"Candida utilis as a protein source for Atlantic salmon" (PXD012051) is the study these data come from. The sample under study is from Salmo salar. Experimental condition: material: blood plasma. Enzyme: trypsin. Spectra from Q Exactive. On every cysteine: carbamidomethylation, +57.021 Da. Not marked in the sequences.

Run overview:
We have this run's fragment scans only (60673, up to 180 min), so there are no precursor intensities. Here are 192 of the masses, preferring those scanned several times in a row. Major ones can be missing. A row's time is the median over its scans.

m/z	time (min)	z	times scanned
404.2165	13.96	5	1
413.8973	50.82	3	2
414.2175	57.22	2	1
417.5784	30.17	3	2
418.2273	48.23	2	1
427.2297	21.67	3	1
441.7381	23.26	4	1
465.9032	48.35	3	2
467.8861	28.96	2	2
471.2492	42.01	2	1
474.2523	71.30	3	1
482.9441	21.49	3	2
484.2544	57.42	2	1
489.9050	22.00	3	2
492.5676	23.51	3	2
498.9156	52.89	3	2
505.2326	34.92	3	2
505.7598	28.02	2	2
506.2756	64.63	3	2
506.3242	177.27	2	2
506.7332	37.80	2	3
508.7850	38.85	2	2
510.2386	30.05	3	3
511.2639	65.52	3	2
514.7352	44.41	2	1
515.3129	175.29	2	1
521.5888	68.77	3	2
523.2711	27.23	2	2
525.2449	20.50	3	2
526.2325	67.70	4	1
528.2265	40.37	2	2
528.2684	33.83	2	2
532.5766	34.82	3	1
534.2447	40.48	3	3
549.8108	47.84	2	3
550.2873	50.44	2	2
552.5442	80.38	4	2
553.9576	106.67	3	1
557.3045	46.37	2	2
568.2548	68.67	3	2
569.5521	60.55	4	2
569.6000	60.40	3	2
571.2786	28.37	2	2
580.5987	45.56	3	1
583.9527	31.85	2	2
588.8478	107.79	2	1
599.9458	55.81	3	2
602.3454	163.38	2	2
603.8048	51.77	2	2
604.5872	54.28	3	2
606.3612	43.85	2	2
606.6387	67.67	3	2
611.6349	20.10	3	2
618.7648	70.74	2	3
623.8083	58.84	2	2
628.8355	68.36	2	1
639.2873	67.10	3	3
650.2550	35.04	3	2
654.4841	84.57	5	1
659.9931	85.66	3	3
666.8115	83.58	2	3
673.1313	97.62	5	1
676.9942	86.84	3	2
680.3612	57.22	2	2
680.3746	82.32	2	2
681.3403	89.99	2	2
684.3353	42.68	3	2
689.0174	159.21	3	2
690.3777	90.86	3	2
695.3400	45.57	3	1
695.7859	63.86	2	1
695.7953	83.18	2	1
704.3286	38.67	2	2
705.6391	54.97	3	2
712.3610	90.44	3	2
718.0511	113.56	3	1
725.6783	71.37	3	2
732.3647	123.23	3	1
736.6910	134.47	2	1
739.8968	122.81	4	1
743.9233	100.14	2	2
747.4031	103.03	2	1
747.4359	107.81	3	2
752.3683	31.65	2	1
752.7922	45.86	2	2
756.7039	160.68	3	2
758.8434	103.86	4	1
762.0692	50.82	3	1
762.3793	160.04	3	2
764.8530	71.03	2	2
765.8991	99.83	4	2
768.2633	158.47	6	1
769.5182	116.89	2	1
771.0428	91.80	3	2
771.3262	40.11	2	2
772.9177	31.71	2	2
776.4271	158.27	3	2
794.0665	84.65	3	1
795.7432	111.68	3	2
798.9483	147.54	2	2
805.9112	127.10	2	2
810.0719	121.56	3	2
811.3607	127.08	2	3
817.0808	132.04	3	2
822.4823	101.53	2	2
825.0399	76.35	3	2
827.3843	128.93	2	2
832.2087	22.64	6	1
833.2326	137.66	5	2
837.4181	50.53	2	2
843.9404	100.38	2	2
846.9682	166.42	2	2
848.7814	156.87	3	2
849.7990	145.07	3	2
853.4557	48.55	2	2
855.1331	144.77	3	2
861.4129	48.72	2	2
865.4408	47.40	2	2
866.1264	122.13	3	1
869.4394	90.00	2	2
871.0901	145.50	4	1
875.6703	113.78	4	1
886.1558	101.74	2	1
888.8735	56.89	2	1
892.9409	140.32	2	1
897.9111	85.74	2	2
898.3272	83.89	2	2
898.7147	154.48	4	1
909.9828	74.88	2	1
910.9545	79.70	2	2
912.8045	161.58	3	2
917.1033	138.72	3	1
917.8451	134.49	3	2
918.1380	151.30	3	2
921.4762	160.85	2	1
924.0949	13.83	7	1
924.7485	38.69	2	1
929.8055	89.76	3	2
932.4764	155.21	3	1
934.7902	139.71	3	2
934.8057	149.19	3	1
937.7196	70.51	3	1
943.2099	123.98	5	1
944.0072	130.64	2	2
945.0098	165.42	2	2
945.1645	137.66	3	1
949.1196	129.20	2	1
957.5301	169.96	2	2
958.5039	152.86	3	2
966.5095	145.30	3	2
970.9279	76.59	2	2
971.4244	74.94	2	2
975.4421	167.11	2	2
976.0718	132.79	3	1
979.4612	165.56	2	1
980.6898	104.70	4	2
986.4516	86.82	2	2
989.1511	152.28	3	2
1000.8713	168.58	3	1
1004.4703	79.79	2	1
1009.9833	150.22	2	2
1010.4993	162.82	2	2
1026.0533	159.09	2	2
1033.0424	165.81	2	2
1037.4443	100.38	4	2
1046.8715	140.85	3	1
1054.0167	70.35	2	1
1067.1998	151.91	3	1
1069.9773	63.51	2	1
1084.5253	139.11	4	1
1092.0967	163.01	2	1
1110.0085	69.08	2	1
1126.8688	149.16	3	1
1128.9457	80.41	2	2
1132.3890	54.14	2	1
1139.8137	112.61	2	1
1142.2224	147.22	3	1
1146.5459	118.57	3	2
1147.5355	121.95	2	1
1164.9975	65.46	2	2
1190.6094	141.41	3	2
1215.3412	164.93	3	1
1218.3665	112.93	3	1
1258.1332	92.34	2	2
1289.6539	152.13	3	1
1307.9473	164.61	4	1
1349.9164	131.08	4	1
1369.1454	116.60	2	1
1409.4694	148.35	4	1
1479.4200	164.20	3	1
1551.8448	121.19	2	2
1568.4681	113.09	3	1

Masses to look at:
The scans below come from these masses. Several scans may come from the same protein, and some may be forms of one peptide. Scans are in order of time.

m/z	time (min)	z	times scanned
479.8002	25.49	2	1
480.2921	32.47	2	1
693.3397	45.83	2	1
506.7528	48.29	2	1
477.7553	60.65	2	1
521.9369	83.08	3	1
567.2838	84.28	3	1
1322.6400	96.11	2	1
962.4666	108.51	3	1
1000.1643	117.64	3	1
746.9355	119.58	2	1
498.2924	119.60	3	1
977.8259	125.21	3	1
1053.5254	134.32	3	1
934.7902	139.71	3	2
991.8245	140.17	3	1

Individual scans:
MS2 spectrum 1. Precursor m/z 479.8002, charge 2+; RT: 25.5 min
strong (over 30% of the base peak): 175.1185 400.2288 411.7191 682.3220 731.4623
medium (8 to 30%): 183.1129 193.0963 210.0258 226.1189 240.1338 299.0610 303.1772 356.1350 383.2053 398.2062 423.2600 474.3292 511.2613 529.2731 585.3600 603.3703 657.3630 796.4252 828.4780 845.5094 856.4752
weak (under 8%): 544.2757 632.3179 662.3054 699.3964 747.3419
Proposed sequence: LNKETLLK
Certainty: 99%
Protein: Complement C3 (LOC106595495, A0A1S3QRL5)
Fragment assignments:
y4 474.33
y5 603.37
y6 731.46
y7 845.51
y7²⁺ 423.26
b6 699.40
y5-H2O 585.36
y7-NH3 828.48

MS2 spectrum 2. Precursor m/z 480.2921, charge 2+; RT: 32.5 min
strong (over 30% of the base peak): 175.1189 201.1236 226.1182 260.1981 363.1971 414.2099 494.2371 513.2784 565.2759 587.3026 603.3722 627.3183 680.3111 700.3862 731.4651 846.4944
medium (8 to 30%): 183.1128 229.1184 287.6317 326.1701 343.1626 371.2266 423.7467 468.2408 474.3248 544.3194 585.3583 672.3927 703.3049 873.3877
Relative to scan 1, this peptide measures about 0.98 Da heavier. The peaks in common include scan 1's y4, y5 and y6. Shifted by that mass, divided by the ion's charge: scan 1's b6 to 700.39, y7 to 846.49, y7²⁺ to 423.75.
Proposed sequence: LN[Deamidated]KETLLK
Certainty: 99%
Protein: Complement C3 (LOC106595495, A0A1S3QRL5)
Fragment assignments:
y2 260.20
y4 474.32
y5 603.37
y6 731.47
y7 846.49
y7²⁺ 423.75
b2 229.12
b5 587.30
b6 700.39
y5-H2O 585.36
b4-H2O 468.24
a2 201.12
a6 672.39

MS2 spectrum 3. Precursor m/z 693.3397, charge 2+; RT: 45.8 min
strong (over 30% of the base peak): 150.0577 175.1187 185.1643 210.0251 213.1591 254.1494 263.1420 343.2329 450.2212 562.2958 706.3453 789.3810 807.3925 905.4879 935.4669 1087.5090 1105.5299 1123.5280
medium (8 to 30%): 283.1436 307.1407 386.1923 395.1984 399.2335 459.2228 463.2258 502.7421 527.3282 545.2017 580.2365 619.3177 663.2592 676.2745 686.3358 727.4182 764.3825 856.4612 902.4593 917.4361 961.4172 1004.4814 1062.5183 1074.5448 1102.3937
Proposed sequence: KVGGGYGSTQSTIM
Certainty: 99%
Protein: Complement C3 (LOC106595495, A0A1S3QRL5)
Fragment assignments:
y1 150.06
y2 263.14
b5 399.23
b6 562.30
b7 619.32
b8 706.35
b9 807.39
b10 935.47
b12 1123.53
b9-H2O 789.38
b9-H2O²⁺ 395.20
b10-H2O 917.44
b10-H2O²⁺ 459.22
b11-H2O 1004.48
b11-H2O²⁺ 502.74
b12-H2O 1105.53

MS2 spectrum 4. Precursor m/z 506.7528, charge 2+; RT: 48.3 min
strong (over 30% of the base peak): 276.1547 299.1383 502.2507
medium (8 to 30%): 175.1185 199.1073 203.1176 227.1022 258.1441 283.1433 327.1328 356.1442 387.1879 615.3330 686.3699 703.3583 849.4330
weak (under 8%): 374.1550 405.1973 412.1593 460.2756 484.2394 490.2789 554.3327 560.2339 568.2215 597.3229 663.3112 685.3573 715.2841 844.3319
Proposed sequence: YYALPEEK
Certainty: 99%
Protein: Complement C3 (LOC106595495, A0A1S3QRL5)
Fragment assignments:
y2 276.15
y3 405.20
y4 502.25
y5 615.33
y6 686.37
y7 849.43
b2 327.13
y2-H2O 258.14
y3-H2O 387.19
y4-H2O 484.24
y5-H2O 597.32
a2 299.14
internal-PE-CO 199.11
internal-PE 227.10
internal-PEE 356.14

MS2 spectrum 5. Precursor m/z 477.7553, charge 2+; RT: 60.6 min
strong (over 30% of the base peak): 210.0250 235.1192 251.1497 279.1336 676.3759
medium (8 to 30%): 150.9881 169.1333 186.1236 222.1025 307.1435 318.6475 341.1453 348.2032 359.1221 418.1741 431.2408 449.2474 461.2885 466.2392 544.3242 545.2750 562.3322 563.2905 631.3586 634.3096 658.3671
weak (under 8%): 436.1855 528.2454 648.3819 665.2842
Proposed sequence: LPHLTNPY
Certainty: 95%
Protein: Complement C3 (LOC106595495, A0A1S3QRL5)
Fragment assignments:
y2 279.13
b3 348.20
b4 461.29
b5 562.33
b6 676.38
b5-H2O 544.32
b6-H2O 658.37
a6 648.38
internal-PHLT 449.25
internal-HLTN 466.24
internal-PHLTN 563.29

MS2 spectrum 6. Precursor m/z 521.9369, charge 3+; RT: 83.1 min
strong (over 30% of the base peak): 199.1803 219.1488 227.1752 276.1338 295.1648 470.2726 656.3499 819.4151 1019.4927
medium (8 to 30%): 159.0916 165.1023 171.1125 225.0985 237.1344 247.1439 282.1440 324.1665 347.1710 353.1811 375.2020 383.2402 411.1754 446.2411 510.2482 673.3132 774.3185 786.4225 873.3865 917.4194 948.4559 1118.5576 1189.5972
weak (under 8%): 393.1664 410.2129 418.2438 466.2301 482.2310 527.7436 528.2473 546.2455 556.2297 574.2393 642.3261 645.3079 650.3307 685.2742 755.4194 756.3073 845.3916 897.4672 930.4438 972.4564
Proposed sequence: VFQAVAEYWSHVK
Certainty: 99%
Protein: Complement C3 (LOC106595495, A0A1S3QRL5)
Fragment assignments:
y3 383.24
y4 470.27
y5 656.35
y6 819.42
y6²⁺ 410.21
y7 948.46
y8 1019.49
y8²⁺ 510.25
y9 1118.56
y10 1189.60
b2 247.14
b3 375.20
b4 446.24
y7-H2O 930.44
y11-H2O²⁺ 650.33
a2 219.15
a4 418.24
internal-AV 171.11
internal-SH 225.10
internal-HV 237.13
internal-FQ 276.13
internal-SHV 324.17
internal-FQA 347.17
internal-WSH-H2O 393.17
internal-WSH 411.18
internal-YWSH 574.24
immonium W 159.09

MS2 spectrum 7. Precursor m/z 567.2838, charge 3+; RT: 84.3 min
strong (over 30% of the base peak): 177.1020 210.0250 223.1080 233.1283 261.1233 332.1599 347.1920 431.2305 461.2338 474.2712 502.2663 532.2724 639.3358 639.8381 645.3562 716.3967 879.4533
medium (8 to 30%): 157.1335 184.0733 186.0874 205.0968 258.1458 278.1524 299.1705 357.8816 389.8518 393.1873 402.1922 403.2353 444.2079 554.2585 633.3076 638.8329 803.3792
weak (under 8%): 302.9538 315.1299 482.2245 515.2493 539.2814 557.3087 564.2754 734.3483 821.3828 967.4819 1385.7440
Proposed sequence: PYAVAMTSYALANAEK
Certainty: 99%
Protein: Complement C3 (LOC106595495, A0A1S3QRL5)
Fragment assignments:
y3 347.19
y4 461.23
y5 532.27
y6 645.36
y7 716.40
y8 879.45
b2 261.12
b3 332.16
b4 431.23
b5 502.27
b6 633.31
b7 734.35
b8 821.38
y2-H2O 258.15
y4-NH3 444.21
y5-NH3 515.25
b8-H2O 803.38
a2 233.13
a4 403.24
a5 474.27
internal-AN 186.09
internal-LAN 299.17
internal-NAE 315.13

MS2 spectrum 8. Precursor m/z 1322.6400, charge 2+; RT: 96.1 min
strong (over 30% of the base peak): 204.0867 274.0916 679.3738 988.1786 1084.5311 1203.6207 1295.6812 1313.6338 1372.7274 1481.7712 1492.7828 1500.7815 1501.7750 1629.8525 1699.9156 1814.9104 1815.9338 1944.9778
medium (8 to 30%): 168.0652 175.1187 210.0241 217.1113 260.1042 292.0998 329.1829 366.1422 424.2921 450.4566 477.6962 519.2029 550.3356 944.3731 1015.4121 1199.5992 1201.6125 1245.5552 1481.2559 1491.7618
Proposed sequence: MDKTSHEDAKESFMLTIEVLYR at M+1
Certainty: 90%
Protein: Complement C3 (LOC106595495, A0A1S3QRL5)
Fragment assignments:
y1 175.12
y4 550.34
y5 679.37
y12 1500.78
y14 1699.92
y15 1814.91
y18²⁺ 1084.53
b8 944.37
b9 1015.41
p-NH3²⁺ 1313.63
internal-AKE 329.18
y12+i 1501.78

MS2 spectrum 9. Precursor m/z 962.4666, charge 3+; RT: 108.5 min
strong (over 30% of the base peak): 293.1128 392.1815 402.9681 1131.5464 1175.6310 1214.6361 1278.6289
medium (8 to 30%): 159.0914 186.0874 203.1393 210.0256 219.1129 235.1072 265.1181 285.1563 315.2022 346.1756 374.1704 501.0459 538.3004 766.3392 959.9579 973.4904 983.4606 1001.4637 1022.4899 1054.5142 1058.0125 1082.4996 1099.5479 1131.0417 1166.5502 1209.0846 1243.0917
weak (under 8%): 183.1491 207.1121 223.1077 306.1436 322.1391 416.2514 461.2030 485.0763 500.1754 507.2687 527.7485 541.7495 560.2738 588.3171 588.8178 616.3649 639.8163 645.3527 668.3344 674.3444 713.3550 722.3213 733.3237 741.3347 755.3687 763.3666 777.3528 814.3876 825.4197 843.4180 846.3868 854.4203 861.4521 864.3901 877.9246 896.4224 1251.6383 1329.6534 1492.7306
Proposed sequence: FASPQLDHWPVPGGHQYTLEATSYAL
Certainty: 90%
Protein: Complement C3 (LOC106595495, A0A1S3QRL5)
Fragment assignments:
y2 203.14
y10 1131.55
b2 219.11
b3 306.14
b8 896.42
b9 1082.50
b9²⁺ 541.75
b11 1278.63
b11²⁺ 639.82
b16²⁺ 877.92
b20²⁺ 1131.04
b21²⁺ 1166.55
y14-H2O 1492.73
b18-NH3²⁺ 1001.46
b19-NH3²⁺ 1058.01
a9 1054.51
internal-SYA 322.14
immonium W 159.09

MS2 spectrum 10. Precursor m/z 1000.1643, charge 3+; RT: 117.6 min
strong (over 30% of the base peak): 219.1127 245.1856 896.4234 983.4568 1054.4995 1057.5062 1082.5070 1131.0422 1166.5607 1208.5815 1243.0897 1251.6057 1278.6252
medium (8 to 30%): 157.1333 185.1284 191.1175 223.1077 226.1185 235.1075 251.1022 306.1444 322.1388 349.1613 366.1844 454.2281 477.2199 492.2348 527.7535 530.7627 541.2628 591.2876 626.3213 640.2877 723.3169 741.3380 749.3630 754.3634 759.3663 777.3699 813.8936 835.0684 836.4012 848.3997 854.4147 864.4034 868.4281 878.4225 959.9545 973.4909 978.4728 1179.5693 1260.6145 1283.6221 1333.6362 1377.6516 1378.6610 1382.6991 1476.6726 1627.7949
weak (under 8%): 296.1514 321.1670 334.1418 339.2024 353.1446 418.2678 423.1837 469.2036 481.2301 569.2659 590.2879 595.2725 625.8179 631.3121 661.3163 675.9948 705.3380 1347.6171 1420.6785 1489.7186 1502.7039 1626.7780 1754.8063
Against scan 9, the neutral mass is about 113.09 Da heavier. Shared peaks include scan 9's b2, b3, b8, b9, b11, b20²⁺ and b21²⁺.
Proposed sequence: FASPQLDHWPVPGGHQYTLEATSYALL
Certainty: 99%
Protein: Complement C3 (LOC106595495, A0A1S3QRL5)
Fragment assignments:
y2 245.19
b2 219.11
b3 306.14
b7 759.37
b8 896.42
b9 1082.51
b10²⁺ 590.29
b11 1278.63
b14 1489.72
b15 1626.78
b15²⁺ 813.89
b20²⁺ 1131.04
b21²⁺ 1166.56
b25²⁺ 1377.65
b8-H2O 878.42
b19-H2O²⁺ 1057.51
b22-NH3²⁺ 1208.58
b23-H2O²⁺ 1251.61
a2 191.12
a8 868.43
internal-AL-CO 157.13
internal-AL 185.13
internal-SY-CO 223.11
internal-PQ 226.12
internal-YA 235.11
internal-SY 251.10
internal-SYA 322.14
internal-PQL 339.20
internal-PGGH 349.16
internal-ATSY 423.18
internal-PQLD 454.23
internal-PGGHQ 477.22
internal-PQLDH 591.29
internal-PGGHQY 640.29
internal-PQLDHW 777.37
b15+i 1627.79

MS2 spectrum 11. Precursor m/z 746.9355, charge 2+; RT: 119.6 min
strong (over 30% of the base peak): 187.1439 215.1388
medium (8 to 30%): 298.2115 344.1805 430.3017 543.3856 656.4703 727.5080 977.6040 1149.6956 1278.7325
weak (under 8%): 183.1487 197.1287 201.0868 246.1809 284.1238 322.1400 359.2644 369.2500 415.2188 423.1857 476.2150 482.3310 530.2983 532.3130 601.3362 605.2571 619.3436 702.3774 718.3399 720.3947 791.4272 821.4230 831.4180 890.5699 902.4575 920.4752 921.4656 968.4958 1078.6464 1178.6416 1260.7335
Proposed sequence: TLEATSYALLALVK
Certainty: 99%
Protein: Complement C3 (LOC106595495, A0A1S3QRL5)
Fragment assignments:
y2 246.18
y3 359.26
y4 430.30
y5 543.39
y6 656.47
y7 727.51
y8 890.57
y9 977.60
y10 1078.65
y11 1149.70
y12 1278.73
b2 215.14
b3 344.18
b4 415.22
b2-H2O 197.13
a2 187.14
internal-EA 201.09
internal-ALL 298.21
internal-SYA 322.14
internal-ALLA 369.25
internal-ATSY 423.19

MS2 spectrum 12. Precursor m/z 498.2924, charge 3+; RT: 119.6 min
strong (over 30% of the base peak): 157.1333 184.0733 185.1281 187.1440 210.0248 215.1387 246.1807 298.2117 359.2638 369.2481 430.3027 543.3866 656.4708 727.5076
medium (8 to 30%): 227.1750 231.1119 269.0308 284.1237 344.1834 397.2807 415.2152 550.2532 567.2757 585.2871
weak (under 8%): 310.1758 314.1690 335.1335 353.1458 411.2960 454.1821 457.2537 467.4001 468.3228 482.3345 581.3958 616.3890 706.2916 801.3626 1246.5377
Same neutral mass as scan 11, at another charge and at about the same time. Shared peaks include that scan's b3, b4, y2, y3, y4, y5, y6 and y7.
Proposed sequence: TLEATSYALLALVK
Certainty: 99%
Protein: Complement C3 (LOC106595495, A0A1S3QRL5)
Fragment assignments:
y2 246.18
y3 359.26
y4 430.30
y5 543.39
y6 656.47
y7 727.51
b2 215.14
b3 344.18
b4 415.22
b6-H2O 585.29
a2 187.14
internal-AL-CO 157.13
internal-AL 185.13
internal-LL 227.18
internal-ALL 298.21
internal-LEA 314.17
internal-ALLA 369.25
internal-LALV 397.28
internal-LLAL 411.30

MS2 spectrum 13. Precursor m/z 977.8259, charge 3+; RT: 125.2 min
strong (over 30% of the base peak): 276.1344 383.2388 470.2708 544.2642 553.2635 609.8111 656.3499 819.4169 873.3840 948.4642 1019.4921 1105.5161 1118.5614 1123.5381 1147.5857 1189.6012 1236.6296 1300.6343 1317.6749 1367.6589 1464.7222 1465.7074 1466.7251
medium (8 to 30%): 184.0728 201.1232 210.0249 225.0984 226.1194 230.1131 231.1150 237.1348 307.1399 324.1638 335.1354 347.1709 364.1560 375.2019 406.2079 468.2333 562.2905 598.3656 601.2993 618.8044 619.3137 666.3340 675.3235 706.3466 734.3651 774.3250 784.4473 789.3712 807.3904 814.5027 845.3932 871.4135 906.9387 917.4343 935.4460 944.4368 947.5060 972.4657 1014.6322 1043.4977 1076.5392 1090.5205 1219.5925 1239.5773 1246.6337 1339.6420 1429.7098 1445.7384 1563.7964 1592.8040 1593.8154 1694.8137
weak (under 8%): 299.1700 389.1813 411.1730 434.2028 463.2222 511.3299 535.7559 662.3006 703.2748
Proposed sequence: KVGGGYGSTQSTIMVFQAVAEYWSHVK at M+1
Certainty: 99%
Protein: Complement C3 (LOC106595495, A0A1S3QRL5)
Fragment assignments:
y3 383.24
y4 470.27
y5 656.35
y6 819.42
y7 948.46
y8 1019.49
y9 1118.56
y10 1189.60
y11 1317.67
y12 1464.72
y13 1563.80
y14 1694.81
b6 562.29
b7 619.31
b8 706.35
b9 807.39
b10 935.45
b10²⁺ 468.23
b12 1123.54
b13 1236.63
b13²⁺ 618.80
b14 1367.66
b15 1466.73
b18²⁺ 906.94
y11-NH3 1300.63
y20-H2O²⁺ 1147.59
b7-H2O 601.30
b10-H2O 917.43
b12-H2O 1105.52
b12-H2O²⁺ 553.26
b13-NH3 1219.59
b13-H2O²⁺ 609.81
b14-H2O²⁺ 675.32
internal-SH 225.10
internal-TQ 230.11
internal-MV 231.12
internal-HV 237.13
internal-FQ 276.13
internal-QAV 299.17
internal-SHV 324.16
internal-GGGY 335.14
internal-FQA 347.17
internal-VFQ 375.20
internal-WSH 411.17

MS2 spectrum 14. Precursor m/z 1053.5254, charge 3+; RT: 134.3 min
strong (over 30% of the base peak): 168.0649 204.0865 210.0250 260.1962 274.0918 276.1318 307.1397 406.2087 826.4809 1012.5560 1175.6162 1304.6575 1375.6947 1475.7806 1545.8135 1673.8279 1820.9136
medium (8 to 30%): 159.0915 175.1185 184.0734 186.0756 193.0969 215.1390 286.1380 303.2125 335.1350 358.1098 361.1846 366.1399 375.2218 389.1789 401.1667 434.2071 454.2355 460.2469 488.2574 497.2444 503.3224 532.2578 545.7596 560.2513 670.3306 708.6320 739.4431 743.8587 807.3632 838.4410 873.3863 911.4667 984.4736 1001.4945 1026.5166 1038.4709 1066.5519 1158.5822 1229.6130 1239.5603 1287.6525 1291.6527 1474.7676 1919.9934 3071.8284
Proposed sequence: VGGGYGSTQSTIMVFQAVAEYWSHVKDLK
Certainty: 99%
Protein: Complement C3 (LOC106595495, A0A1S3QRL5)
Fragment assignments:
y2 260.20
y3 375.22
y4 503.32
y6 739.44
y7 826.48
y8 1012.56
y9 1175.62
y10 1304.66
y11 1375.69
y12 1474.77
y13 1545.81
y15 1820.91
y16 1919.99
y27³⁺ 1001.49
b5 434.21
b9 807.36
b13 1239.56
y9-NH3 1158.58
b7-H2O 560.25
a5 406.21
internal-GGGY 335.14
immonium W 159.09

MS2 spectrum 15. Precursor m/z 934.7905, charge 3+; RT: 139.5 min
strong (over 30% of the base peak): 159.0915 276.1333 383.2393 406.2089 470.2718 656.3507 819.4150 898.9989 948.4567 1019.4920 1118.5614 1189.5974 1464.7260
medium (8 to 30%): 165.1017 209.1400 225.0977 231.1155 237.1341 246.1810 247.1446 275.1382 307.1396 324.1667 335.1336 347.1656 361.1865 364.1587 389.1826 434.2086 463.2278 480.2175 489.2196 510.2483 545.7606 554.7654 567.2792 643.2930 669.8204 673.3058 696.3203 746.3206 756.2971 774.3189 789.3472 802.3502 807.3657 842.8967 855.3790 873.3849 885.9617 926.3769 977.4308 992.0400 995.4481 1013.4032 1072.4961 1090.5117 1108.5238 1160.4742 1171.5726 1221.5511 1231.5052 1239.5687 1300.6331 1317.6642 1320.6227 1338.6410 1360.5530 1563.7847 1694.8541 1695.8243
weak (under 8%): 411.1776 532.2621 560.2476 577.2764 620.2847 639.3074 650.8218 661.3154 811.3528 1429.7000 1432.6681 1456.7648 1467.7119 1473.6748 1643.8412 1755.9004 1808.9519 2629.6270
Relative to scan 14, the neutral mass is about 356.20 Da lighter. The peaks in common include scan 14's b5, b9 and b13. Shifted by that mass: that scan's y6 to 383.24 (y3 here), y7 to 470.27 (y4 here), y8 to 656.35 (y5 here), y9 to 819.42 (y6 here), y10 to 948.46 (y7 here).
Proposed sequence: VGGGYGSTQSTIMVFQAVAEYWSHVK
Certainty: 99%
Protein: Complement C3 (LOC106595495, A0A1S3QRL5)
Fragment assignments:
y2 246.18
y3 383.24
y4 470.27
y5 656.35
y6 819.42
y7 948.46
y8 1019.49
y8²⁺ 510.25
y9 1118.56
y10 1189.60
y11 1317.66
y12 1464.73
y13 1563.78
b5 434.21
b9 807.37
b11 995.45
b12 1108.52
b13 1239.57
b14 1338.64
y11-NH3 1300.63
y11-NH3²⁺ 650.82
b7-H2O 560.25
b9-H2O 789.35
b11-H2O 977.43
b12-H2O 1090.51
b13-H2O 1221.55
b14-H2O 1320.62
a5 406.21
internal-HV-CO 209.14
internal-SH 225.10
internal-MV 231.12
internal-HV 237.13
internal-VF 247.14
internal-FQ 276.13
internal-SHV 324.17
internal-GGGY 335.13
internal-WSH 411.18
immonium W 159.09

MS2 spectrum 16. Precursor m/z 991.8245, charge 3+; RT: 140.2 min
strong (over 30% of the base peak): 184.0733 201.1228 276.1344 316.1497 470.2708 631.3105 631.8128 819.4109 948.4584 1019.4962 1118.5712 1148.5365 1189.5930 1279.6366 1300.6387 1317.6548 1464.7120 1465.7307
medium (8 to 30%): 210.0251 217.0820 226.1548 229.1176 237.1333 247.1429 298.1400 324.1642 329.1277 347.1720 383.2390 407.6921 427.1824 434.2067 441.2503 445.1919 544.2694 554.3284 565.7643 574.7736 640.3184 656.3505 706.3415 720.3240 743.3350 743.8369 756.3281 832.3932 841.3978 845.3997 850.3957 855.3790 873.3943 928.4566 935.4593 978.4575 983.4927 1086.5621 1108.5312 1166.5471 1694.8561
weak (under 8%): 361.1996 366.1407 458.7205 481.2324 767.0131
Compared with scan 15, this peptide measures about 171.10 Da heavier. Recurring here: scan 15's y5, y6, y7, y8, y9, y10, y11 and y12. Shifted by that mass: that scan's b9 to 978.46 (b10 here), b11 to 1166.55 (b12 here), b12 to 1279.64 (b13 here).
Proposed sequence: [Carbamyl]-KVGGGYGSTQSTIMVFQAVAEYWSHVK
Certainty: 80%
Protein: Complement C3 (LOC106595495, A0A1S3QRL5), if the peptide is right
Fragment assignments:
y3 383.24
y4 470.27
y5 656.35
y6 819.41
y7 948.46
y8 1019.50
y9 1118.57
y10 1189.59
y11 1317.65
y12 1464.71
y14 1694.86
b9 850.40
b10 978.46
b12 1166.55
b13 1279.64
b13²⁺ 640.32
b18²⁺ 928.46
y11-NH3 1300.64
b9-H2O 832.39
b12-H2O 1148.54
b12-H2O²⁺ 574.77
b13-H2O²⁺ 631.31
b13-NH3²⁺ 631.81
internal-HV 237.13
internal-VF 247.14
internal-FQ 276.13
internal-SHV 324.16
internal-FQA 347.17

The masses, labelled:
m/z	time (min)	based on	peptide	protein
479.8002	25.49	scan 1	LNKETLLK	Complement C3 (A0A1S3QRL5)
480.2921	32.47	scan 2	LN[Deamidated]KETLLK	Complement C3 (A0A1S3QRL5)
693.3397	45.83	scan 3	KVGGGYGSTQSTIM	Complement C3 (A0A1S3QRL5)
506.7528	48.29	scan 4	YYALPEEK	Complement C3 (A0A1S3QRL5)
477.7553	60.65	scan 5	LPHLTNPY	Complement C3 (A0A1S3QRL5)
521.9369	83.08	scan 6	VFQAVAEYWSHVK	Complement C3 (A0A1S3QRL5)
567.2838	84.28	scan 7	PYAVAMTSYALANAEK	Complement C3 (A0A1S3QRL5)
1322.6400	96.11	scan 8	MDKTSHEDAKESFMLTIEVLYR at M+1	Complement C3 (A0A1S3QRL5)
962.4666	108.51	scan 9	FASPQLDHWPVPGGHQYTLEATSYAL	Complement C3 (A0A1S3QRL5)
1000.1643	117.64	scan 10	FASPQLDHWPVPGGHQYTLEATSYALL	Complement C3 (A0A1S3QRL5)
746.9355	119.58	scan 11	TLEATSYALLALVK	Complement C3 (A0A1S3QRL5)
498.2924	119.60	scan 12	TLEATSYALLALVK	Complement C3 (A0A1S3QRL5)
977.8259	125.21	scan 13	KVGGGYGSTQSTIMVFQAVAEYWSHVK at M+1	Complement C3 (A0A1S3QRL5)
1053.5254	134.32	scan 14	VGGGYGSTQSTIMVFQAVAEYWSHVKDLK	Complement C3 (A0A1S3QRL5)
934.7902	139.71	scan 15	VGGGYGSTQSTIMVFQAVAEYWSHVK	Complement C3 (A0A1S3QRL5)
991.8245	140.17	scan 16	[Carbamyl]-KVGGGYGSTQSTIMVFQAVAEYWSHVK (uncertain)	Complement C3 (A0A1S3QRL5), if the peptide is right

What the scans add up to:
- Scans 1, 2, 3, 4, 5, 6, 7, 8, 9, 10, 11, 12, 13, 14 and 15: 13 peptides of Complement C3 (LOC106595495, A0A1S3QRL5). These scans cover residues 1181-1241, 1260-1289, 1348-1355 and 1371-1392 of its 1664 residues. Scan 16 may belong here too.